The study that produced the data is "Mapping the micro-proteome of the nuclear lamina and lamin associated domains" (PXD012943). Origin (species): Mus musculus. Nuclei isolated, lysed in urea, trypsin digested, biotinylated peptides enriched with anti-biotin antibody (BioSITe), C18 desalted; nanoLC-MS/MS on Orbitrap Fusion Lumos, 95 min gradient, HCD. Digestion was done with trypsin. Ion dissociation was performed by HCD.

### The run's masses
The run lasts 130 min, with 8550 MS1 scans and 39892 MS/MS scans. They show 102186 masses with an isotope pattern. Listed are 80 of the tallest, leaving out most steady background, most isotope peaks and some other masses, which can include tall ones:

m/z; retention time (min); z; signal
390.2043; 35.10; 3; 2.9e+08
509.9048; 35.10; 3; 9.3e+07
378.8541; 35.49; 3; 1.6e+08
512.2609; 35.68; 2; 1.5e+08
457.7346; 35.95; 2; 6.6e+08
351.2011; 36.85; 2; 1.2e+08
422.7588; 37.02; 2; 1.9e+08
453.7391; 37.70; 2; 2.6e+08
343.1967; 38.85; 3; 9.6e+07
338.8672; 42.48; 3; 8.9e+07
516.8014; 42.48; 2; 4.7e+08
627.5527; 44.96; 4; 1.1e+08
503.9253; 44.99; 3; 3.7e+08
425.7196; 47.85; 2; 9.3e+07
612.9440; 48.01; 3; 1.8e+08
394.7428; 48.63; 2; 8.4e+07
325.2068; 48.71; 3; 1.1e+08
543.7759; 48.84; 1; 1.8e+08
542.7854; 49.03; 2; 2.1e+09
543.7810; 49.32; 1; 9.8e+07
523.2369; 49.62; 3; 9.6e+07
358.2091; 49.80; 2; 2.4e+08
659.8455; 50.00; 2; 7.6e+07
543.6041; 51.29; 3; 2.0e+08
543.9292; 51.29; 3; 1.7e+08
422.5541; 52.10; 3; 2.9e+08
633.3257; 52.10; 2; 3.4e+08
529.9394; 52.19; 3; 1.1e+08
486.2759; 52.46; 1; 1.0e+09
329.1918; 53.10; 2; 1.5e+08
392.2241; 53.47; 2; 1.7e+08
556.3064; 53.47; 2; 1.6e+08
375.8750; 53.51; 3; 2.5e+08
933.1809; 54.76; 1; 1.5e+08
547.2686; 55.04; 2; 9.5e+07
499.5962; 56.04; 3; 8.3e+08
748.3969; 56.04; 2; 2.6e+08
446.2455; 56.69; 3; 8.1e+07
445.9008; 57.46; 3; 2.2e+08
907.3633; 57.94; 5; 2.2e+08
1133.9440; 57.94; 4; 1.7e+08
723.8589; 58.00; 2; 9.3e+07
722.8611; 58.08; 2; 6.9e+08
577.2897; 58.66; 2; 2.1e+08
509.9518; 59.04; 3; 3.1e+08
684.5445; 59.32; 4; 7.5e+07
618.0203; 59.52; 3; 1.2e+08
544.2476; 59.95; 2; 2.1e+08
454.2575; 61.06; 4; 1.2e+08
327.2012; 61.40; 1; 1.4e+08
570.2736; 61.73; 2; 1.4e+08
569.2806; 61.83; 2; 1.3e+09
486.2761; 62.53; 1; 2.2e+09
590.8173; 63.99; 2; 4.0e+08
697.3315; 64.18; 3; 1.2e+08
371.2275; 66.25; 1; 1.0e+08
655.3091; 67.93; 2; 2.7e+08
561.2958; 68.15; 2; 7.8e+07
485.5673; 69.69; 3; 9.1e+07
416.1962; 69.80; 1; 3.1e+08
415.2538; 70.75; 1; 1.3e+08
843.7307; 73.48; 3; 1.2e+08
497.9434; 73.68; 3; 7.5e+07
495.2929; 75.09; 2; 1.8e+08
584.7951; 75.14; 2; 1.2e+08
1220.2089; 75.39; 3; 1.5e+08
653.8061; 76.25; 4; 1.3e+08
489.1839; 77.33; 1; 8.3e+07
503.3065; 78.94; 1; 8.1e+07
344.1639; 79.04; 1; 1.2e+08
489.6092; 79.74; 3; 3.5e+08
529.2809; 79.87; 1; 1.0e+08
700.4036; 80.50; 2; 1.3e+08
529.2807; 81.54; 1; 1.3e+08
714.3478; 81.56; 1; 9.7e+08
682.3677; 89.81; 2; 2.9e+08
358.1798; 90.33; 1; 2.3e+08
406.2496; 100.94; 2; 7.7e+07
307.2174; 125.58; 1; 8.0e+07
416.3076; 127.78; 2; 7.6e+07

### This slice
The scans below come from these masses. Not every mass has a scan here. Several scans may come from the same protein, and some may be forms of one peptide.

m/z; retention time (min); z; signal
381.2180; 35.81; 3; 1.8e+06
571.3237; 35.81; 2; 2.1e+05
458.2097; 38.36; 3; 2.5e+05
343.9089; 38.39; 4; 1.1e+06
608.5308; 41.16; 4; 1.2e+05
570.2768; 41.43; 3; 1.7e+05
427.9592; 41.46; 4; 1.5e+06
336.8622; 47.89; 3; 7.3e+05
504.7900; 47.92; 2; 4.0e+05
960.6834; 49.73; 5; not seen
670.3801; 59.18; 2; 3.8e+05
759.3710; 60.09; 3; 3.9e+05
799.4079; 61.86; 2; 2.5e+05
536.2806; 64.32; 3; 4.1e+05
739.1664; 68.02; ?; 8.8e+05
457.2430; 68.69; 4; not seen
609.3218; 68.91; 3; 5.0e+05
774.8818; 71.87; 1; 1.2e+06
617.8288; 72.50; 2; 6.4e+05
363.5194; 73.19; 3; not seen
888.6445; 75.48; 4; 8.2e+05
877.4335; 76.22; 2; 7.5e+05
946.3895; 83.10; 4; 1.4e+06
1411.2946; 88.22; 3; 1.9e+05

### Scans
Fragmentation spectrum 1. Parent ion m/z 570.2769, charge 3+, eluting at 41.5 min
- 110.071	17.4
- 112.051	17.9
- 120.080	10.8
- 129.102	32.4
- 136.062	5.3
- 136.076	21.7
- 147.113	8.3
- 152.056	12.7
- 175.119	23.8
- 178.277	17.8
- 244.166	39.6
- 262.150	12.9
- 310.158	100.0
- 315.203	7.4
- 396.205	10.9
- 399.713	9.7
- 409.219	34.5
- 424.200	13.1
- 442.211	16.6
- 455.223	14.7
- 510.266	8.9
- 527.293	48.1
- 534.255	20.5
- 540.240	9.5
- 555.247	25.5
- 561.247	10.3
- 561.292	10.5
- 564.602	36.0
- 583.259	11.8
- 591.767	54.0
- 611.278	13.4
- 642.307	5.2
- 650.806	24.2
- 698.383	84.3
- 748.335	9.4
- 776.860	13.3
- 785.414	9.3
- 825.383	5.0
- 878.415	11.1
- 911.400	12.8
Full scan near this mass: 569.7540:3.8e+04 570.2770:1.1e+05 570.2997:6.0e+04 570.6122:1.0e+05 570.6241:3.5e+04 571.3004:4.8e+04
Candidate peptides:
1) RAALDDRYHSDFSR (0.99)
Protein: Scaffold attachment factor B1 (Safb, D3YXK2)
Explained peaks:
591.767 y9^2
527.293 b5
564.602 prec-NH3^3
409.219 y3
650.806 b11^2
175.119 y1
136.076 imm. Y
534.255 y8^2
110.071 imm. H
611.278 y5
776.860 y13^2
262.150 y2
911.400 y7
583.259 y9-NH3^2
120.080 imm. F
399.713 b7^2
748.335 y6
510.266 b5-NH3

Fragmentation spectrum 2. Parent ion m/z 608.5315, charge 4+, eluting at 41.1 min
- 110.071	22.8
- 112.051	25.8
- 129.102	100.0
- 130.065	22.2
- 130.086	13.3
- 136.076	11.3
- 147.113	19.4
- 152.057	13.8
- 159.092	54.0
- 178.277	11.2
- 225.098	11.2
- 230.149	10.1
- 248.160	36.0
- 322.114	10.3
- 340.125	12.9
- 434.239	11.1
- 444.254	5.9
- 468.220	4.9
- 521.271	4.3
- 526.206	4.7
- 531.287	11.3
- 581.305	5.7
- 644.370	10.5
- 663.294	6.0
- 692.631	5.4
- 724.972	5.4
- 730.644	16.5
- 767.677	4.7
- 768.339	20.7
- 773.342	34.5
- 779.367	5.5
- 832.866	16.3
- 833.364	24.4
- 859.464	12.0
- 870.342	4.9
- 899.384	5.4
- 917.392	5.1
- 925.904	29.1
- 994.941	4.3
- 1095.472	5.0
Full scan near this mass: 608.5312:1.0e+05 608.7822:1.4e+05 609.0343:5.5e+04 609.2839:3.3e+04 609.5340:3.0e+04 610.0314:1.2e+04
Candidate peptides:
1) LKDSHWEENRNENSGNSWTK (0.99)
Protein: SR-related CTD-associated factor 11 (Scaf11, E9PZM7)
Explained peaks:
129.102 y1-H2O
159.092 imm. W
248.160 y2
773.342 y19^3
925.904 y15^2
833.364 y14^2 isotope
110.071 imm. H
768.339 y13^2
147.113 y1
730.644 y18^3
832.866 y14^2
130.086 y1-NH3
340.125 internal-DSH
225.098 internal-SH
434.239 y3
322.114 internal-DSH-H2O
230.149 y2-H2O
663.294 y16^3
581.305 b5
779.367 y7
917.392 y15-NH3^2
1095.472 y18^2
468.220 internal-KDSH
526.206 internal-DSHW
521.271 y4
Probable co-eluting peptide: NDESQLSPATR [z=2] - y4 444.254, y5 531.287, y6 644.370, y8 859.464

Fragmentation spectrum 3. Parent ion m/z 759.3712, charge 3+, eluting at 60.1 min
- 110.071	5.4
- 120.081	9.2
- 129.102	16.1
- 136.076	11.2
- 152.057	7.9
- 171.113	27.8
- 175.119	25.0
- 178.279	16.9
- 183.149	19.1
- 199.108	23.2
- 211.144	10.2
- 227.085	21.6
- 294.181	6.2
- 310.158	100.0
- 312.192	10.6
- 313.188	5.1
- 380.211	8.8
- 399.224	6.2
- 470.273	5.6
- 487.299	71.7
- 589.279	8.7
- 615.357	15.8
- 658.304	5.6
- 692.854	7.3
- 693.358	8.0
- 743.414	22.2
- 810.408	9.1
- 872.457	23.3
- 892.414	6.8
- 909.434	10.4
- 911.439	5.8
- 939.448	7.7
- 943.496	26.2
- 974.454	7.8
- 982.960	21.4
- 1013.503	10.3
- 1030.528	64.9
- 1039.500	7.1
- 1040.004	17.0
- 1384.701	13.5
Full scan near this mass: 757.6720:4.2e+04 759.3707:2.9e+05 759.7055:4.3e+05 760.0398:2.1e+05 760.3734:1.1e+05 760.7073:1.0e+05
Candidate peptides:
1) TPLSGSDSFK(bio)SAEQQPSKR (0.90)
Protein: SR-related CTD-associated factor 11 (Scaf11, E9PZM7)
Explained peaks:
487.299 y4
1030.528 y9
171.113 a2
943.496 y8
175.119 y1
872.457 y7
199.108 b2
743.414 y6
982.960 y16^2
183.149 internal-PL-CO
1040.004 y17^2 isotope
615.357 y5
1384.701 y10
312.192 b3
1013.503 y9-NH3
211.144 internal-PL
120.081 imm. F
589.279 internal-SFK(bio)
693.358 y10^2 isotope
974.454 y16-NH3^2
939.448 y15^2
692.854 y10^2
1039.500 y17^2
399.224 b4
294.181 b3-H2O
470.273 y4-NH3
658.304 b7
313.188 internal-PSK

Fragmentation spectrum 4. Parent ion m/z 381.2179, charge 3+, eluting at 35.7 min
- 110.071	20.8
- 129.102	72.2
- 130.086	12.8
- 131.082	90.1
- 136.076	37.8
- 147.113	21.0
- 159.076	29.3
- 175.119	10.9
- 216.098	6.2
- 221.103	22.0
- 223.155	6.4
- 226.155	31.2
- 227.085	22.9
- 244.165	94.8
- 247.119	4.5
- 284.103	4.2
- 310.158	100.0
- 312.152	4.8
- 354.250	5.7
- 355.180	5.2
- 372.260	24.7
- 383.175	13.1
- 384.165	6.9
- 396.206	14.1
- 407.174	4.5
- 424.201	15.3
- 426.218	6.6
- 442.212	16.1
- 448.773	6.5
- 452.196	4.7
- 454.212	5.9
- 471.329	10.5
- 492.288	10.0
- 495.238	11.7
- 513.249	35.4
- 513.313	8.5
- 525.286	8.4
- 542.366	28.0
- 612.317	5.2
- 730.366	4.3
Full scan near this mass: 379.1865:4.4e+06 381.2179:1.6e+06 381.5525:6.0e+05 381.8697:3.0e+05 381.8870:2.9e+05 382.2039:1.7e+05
Candidate peptides:
1) SASK(bio)AVKPK (0.90)
Protein: Histone H1.2 (H1-2, P15864)
Explained peaks:
244.165 y2
131.082 a2
129.102 y1-H2O
513.249 internal-ASK(bio)
226.155 y2-H2O
159.076 b2
542.366 y5
372.260 y3
147.113 y1
130.086 y1-NH3
495.238 internal-ASK(bio)-H2O
471.329 y4
492.288 y7^2
525.286 internal-K(bio)AV
448.773 y6^2
354.250 y3-H2O
612.317 internal-SK(bio)AV

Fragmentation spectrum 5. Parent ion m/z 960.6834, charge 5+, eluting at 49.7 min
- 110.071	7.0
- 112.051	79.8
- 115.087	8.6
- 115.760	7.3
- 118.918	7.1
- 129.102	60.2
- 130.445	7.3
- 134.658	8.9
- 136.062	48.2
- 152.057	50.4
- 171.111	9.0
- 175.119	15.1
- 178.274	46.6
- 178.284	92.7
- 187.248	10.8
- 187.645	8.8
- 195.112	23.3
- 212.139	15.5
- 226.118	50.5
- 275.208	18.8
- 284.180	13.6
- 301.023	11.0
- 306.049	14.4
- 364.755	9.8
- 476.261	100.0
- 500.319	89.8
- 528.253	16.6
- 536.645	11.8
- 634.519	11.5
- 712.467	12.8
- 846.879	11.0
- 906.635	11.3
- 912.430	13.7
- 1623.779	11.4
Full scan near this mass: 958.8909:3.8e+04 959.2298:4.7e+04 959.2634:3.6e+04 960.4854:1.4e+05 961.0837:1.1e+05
Candidate peptides: not identified

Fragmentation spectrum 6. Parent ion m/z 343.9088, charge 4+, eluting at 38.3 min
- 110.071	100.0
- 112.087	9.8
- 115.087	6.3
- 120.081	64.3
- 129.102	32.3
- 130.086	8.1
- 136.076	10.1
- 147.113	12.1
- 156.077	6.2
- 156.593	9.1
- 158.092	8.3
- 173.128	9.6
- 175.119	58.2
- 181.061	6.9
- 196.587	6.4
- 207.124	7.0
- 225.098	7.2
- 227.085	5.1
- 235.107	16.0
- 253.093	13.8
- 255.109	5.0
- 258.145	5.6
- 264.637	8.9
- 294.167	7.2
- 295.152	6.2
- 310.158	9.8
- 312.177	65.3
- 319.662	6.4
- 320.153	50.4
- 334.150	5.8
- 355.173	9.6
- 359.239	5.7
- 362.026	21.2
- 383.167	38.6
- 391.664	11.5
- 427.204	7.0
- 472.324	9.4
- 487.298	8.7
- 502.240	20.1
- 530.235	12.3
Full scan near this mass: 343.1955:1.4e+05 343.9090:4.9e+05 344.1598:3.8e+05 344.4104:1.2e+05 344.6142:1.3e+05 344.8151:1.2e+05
Candidate peptides:
1) QDRFHDFDHR (0.90)
Protein: Scaffold attachment factor B1 (Safb, D3YXK2)
Explained peaks:
110.071 imm. H
312.177 y2
120.081 imm. F
175.119 y1
383.167 b3-NH3
253.093 internal-HD
530.235 b4-NH3
391.664 b6-NH3^2
112.087 imm. R-NH3
156.593 y2^2
158.092 y1-NH3
294.167 y2-H2O
225.098 internal-HD-CO
427.204 y3
295.152 y2-NH3
334.150 b5-NH3^2

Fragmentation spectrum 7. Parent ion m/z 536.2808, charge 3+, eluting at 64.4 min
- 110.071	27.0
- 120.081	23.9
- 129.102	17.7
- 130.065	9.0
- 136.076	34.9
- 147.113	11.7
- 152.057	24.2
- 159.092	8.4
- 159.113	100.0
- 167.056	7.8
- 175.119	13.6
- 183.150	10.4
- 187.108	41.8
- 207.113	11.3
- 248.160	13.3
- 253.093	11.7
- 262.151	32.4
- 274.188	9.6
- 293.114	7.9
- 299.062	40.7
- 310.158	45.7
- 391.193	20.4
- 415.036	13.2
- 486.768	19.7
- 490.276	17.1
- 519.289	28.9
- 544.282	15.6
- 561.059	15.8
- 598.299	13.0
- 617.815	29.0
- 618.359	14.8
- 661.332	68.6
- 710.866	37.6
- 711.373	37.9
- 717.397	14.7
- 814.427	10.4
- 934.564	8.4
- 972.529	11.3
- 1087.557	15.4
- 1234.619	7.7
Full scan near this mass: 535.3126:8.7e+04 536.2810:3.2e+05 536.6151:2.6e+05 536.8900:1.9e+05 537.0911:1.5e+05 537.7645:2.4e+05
Candidate peptides: unidentified

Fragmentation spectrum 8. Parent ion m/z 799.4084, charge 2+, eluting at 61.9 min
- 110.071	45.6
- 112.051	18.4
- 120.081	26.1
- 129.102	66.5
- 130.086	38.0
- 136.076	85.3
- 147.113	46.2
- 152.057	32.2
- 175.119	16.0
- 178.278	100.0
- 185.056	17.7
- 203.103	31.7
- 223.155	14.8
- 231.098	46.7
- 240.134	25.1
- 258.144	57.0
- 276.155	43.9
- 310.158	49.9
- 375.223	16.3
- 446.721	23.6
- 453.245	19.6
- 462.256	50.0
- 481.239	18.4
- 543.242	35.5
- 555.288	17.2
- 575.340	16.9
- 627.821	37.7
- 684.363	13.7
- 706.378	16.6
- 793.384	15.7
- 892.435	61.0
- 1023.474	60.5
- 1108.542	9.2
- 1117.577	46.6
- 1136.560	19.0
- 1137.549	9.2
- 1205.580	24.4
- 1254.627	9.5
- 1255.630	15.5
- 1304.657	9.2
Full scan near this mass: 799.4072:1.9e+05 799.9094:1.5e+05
Candidate peptides:
1) TELHGK(bio)MISVEK (0.90)
Protein: Scaffold attachment factor B1 (Safb, D3YXK2)
Explained peaks:
129.102 y1-H2O
892.435 b6
1023.474 b7
258.144 y2-H2O
462.256 y4
231.098 b2
1117.577 y8
147.113 y1
110.071 imm. H
276.155 y2
130.086 y1-NH3
627.821 y9^2
543.242 internal-GK(bio)M
203.103 a2
1205.580 b9-H2O
446.721 b6^2
453.245 a4
1136.560 b8
481.239 b4
575.340 y5
706.378 y6
375.223 y3
684.363 y10^2
1254.627 y9
1304.657 b10-H2O

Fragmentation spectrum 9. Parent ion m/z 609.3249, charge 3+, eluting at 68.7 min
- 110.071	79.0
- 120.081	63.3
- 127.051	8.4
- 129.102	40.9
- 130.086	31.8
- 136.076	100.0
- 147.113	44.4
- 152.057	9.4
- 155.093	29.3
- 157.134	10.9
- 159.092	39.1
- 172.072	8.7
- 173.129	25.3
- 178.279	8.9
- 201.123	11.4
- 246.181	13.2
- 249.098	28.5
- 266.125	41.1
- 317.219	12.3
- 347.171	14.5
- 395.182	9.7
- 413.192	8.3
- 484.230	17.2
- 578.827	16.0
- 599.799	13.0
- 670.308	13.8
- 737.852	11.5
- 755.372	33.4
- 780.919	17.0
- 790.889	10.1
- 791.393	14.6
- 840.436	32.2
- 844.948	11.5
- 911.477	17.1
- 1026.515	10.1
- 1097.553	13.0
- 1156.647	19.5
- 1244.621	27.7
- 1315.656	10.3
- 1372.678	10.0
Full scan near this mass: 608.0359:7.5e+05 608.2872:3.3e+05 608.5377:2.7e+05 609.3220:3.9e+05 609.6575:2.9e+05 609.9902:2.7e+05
Candidate peptides:
1) HQFAWPFRQPVDAVK (0.90)
Protein: Bromodomain-containing protein 2 (Brd2, Q7JJ13)
Explained peaks:
110.071 imm. H
120.081 imm. F
147.113 y1
266.125 b2
129.102 y1-H2O
159.092 imm. W
755.372 b12^2
130.086 y1-NH3
249.098 b2-NH3
1156.647 y10
484.230 b4
780.919 y13^2
578.827 y10^2
791.393 b13^2 isotope
347.171 internal-QFA
670.308 b5
246.181 y2
599.799 b9^2
317.219 y3
844.948 y14^2
790.889 b13^2
395.182 b3-H2O
413.192 b3

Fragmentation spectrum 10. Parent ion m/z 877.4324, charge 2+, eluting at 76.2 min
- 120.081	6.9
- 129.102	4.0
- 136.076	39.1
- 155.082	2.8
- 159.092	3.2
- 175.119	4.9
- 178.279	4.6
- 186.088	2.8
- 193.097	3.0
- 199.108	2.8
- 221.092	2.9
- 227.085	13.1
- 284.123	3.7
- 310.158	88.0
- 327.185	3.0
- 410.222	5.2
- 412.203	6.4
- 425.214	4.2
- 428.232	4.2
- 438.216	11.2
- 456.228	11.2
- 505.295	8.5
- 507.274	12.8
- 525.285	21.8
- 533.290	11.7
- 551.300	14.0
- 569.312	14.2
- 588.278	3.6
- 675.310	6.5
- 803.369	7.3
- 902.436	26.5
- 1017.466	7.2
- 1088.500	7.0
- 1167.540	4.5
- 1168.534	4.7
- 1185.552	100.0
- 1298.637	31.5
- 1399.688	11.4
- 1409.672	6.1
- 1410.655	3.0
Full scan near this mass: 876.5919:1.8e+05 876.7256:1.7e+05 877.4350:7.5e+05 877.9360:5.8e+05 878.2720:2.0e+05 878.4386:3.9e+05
Candidate peptides:
1) K(bio)TLPADVQSYYSR (0.90)
Protein: SR-related CTD-associated factor 11 (Scaf11, E9PZM7)
Explained peaks:
1185.552 y10
136.076 imm. Y
1298.637 y11
902.436 y7
569.312 b3
551.300 b3-H2O
1399.688 y12
438.216 b2-H2O
456.228 b2
803.369 y6
1017.466 y8
1088.500 y9
675.310 y5
175.119 y1
1168.534 y10-NH3
1167.540 y10-H2O
425.214 y3
428.232 a2
284.123 internal-PAD
588.278 y4
327.185 a1

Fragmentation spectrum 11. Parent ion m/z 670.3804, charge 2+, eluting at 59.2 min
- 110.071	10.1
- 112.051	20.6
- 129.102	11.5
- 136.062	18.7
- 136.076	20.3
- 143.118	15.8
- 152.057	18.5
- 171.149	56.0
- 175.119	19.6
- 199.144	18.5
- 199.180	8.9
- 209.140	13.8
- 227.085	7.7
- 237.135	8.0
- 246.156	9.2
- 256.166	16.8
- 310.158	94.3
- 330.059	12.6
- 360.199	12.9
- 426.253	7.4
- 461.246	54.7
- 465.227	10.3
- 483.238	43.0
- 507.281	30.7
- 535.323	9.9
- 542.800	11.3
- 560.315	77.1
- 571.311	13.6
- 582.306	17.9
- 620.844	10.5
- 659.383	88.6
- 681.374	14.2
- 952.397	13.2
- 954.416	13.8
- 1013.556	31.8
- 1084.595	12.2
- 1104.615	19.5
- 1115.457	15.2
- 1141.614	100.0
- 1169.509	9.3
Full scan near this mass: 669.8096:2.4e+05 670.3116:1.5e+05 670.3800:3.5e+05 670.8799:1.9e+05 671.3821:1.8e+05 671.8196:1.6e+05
Candidate peptides:
1) VVGAK(bio)VVTNAR (0.90)
Protein: Scaffold attachment factor B1 (Safb, D3YXK2)
Explained peaks:
1141.614 y9
659.383 y6
560.315 y5
171.149 a2
461.246 y4
483.238 internal-GAK(bio)
1013.556 y7
507.281 y7^2
175.119 y1
199.144 b2
582.306 internal-VGAK(bio)
256.166 b3
681.374 b5
571.311 y9^2
360.199 y3
1084.595 y8
542.800 y8^2
620.844 y10^2
246.156 y2

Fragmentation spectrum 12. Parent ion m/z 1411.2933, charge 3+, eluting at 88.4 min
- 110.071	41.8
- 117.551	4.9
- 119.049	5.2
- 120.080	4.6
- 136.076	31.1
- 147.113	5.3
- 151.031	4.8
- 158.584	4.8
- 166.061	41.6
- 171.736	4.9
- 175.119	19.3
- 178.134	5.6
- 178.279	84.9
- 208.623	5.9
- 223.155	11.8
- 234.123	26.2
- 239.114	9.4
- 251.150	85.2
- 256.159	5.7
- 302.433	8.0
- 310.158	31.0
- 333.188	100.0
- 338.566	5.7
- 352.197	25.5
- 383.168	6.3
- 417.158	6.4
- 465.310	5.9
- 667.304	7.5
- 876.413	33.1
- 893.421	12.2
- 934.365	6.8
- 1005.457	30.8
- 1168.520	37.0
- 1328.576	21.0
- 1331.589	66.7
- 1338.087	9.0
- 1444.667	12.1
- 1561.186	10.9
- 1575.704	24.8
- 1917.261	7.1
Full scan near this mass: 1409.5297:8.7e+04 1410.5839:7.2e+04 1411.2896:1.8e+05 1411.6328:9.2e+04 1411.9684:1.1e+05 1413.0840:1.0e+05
Candidate peptides: no reliable match

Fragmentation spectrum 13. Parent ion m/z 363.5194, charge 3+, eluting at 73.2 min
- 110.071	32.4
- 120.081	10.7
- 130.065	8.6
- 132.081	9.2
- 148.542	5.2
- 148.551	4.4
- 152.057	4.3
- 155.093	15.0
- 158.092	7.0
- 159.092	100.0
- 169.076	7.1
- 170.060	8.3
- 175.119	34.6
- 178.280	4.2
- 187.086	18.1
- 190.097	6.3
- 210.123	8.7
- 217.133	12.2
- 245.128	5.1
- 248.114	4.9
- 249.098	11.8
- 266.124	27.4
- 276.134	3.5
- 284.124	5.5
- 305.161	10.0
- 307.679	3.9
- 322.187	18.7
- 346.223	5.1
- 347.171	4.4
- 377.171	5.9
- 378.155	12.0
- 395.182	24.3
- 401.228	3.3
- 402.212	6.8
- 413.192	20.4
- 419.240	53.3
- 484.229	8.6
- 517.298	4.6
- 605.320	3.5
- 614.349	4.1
Compared with scan 9, this peptide measures about 737.42 Da lighter. The peaks in common include scan 9's b2, b3 and b4. Moved by the same mass, divided by the ion's charge: that scan's y10 to 419.240 (y3 here), y10^2 to 210.123 (y3^2 here).
Candidate peptides:
1) HQFAWPFR (0.99)
Protein: Bromodomain-containing protein 2 (Brd2, Q7JJ13)
Explained peaks:
159.092 imm. W
419.240 y3
175.119 y1
110.071 imm. H
266.124 b2
395.182 b3-H2O
413.192 b3
322.187 y2
217.133 internal-PF-CO
249.098 b2-NH3
120.081 imm. F
305.161 y2-NH3
210.123 y3^2
484.229 b4
158.092 y1-NH3
402.212 y3-NH3
245.128 internal-PF
248.114 b2-H2O
347.171 internal-QFA
605.320 y4
276.134 internal-QF
401.228 y3-H2O

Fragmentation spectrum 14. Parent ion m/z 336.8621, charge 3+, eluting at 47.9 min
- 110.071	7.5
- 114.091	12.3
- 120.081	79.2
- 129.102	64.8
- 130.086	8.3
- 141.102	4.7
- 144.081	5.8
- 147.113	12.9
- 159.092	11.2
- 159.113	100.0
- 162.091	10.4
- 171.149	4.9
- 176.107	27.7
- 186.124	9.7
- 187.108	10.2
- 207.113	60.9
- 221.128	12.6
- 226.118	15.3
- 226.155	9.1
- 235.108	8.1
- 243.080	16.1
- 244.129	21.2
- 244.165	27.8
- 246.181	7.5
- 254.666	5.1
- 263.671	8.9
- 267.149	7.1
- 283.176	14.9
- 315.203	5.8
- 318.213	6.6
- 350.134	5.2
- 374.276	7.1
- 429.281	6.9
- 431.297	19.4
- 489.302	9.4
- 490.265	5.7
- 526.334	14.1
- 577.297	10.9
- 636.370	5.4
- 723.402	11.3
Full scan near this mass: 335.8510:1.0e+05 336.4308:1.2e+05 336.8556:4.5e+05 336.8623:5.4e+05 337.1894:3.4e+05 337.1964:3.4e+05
Candidate peptides:
1) SVVSFDKVK (0.99)
Protein: Scaffold attachment factor B1 (Safb, D3YXK2)
Explained peaks:
159.113 a2
120.081 imm. F
129.102 y1-H2O
147.113 y1
723.402 y6
187.108 b2
489.302 y4
130.086 y1-NH3
246.181 y2
374.276 y3
490.265 internal-FDKV
636.370 y5
350.134 internal-SFD

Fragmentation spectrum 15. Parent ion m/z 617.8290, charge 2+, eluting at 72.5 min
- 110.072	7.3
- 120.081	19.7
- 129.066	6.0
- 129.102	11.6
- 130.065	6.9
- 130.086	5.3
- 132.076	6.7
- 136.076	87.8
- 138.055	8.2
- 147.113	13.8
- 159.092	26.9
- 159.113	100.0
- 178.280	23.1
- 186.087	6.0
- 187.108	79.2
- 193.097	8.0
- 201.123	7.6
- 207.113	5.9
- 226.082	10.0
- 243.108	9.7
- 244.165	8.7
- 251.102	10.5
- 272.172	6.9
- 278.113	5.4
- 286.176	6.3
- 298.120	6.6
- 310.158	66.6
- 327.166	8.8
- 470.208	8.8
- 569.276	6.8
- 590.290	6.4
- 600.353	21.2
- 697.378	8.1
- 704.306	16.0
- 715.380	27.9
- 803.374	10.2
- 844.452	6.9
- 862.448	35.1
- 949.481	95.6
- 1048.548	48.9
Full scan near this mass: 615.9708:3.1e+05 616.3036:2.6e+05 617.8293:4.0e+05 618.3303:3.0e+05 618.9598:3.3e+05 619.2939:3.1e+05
Against scan 14, this peptide measures about 226.08 Da heavier. Recurring here: that scan's b2 and y1. Shifted by that mass: that scan's y3 to 600.353, y4 to 715.380, y5 to 862.448, y6 to 949.481.
Candidate peptides:
1) SVVSFDK(bio)VK (0.90)
Protein: Scaffold attachment factor B1 (Safb, D3YXK2)
Explained peaks:
159.113 a2
949.481 y6
187.108 b2
1048.548 y7
862.448 y5
715.380 y4
600.353 y3
120.081 imm. F
704.306 internal-SFDK(bio)
147.113 y1
129.102 y1-H2O
470.208 internal-DK(bio)
569.276 internal-DK(bio)V
286.176 b3
130.086 y1-NH3

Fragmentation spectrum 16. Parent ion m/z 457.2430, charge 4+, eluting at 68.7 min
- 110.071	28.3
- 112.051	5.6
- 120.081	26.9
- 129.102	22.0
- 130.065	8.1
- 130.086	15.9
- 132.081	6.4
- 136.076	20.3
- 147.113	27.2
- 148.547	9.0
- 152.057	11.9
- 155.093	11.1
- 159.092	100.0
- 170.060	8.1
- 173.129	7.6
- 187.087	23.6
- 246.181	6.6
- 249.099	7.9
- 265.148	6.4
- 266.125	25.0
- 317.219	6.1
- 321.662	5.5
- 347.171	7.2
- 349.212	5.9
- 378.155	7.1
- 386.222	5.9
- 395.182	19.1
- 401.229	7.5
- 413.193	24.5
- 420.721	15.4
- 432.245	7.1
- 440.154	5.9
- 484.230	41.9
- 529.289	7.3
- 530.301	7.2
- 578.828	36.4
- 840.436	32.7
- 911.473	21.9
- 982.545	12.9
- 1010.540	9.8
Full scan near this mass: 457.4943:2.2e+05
The same neutral mass as scan 9, at another charge and at about the same time. Shared peaks include scan 9's b2, b3, b4, y1, y2, y3 and y10^2.
Candidate peptides:
1) HQFAWPFRQPVDAVK (0.99)
Protein: Bromodomain-containing protein 2 (Brd2, Q7JJ13)
Explained peaks:
159.092 imm. W
484.230 b4
578.828 y10^2
110.071 imm. H
147.113 y1
120.081 imm. F
266.125 b2
413.193 b3
129.102 y1-H2O
395.182 b3-H2O
130.086 y1-NH3
249.099 b2-NH3
401.229 internal-PFR
529.289 internal-PFRQ
347.171 internal-QFA
530.301 y9^2
432.245 y4
246.181 y2
317.219 y3
386.222 y10^3

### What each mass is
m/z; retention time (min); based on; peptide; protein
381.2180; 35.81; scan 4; SASK(bio)AVKPK; H1-2
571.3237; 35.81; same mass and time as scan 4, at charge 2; SASK(bio)AVKPK; H1-2
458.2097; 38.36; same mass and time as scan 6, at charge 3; QDRFHDFDHR; Safb
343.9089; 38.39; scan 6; QDRFHDFDHR; Safb
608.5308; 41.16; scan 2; LKDSHWEENRNENSGNSWTK; Scaf11
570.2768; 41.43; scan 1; RAALDDRYHSDFSR; Safb
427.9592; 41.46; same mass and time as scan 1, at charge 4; RAALDDRYHSDFSR; Safb
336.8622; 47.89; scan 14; SVVSFDKVK; Safb
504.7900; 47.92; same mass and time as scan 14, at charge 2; SVVSFDKVK; Safb
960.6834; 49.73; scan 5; no label; -
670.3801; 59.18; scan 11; VVGAK(bio)VVTNAR; Safb
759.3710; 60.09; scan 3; TPLSGSDSFK(bio)SAEQQPSKR; Scaf11
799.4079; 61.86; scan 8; TELHGK(bio)MISVEK; Safb
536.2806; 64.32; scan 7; no label; -
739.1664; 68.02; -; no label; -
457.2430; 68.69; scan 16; HQFAWPFRQPVDAVK; Brd2
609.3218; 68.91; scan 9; HQFAWPFRQPVDAVK; Brd2
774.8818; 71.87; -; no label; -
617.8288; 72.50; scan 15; SVVSFDK(bio)VK; Safb
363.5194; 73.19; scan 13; HQFAWPFR; Brd2
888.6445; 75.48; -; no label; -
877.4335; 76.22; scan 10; K(bio)TLPADVQSYYSR; Scaf11
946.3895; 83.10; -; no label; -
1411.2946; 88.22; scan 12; no label; -

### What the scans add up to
- Scans 1, 6, 8, 11, 14 and 15: 5 peptides of Scaffold attachment factor B1 (Safb, D3YXK2). These scans cover residues 454-464, 492-503, 623-631 and 751-774 of its 937 residues.
- Scans 2, 3 and 10: 3 peptides of SR-related CTD-associated factor 11 (Scaf11, E9PZM7). These scans cover residues 1067-1086, 1124-1142 and 1169-1181 of its 1456 residues.
- Scans 9, 13 and 16: 2 peptides of Bromodomain-containing protein 2 (Brd2, Q7JJ13). These scans cover residues 92-106 of its 798 residues.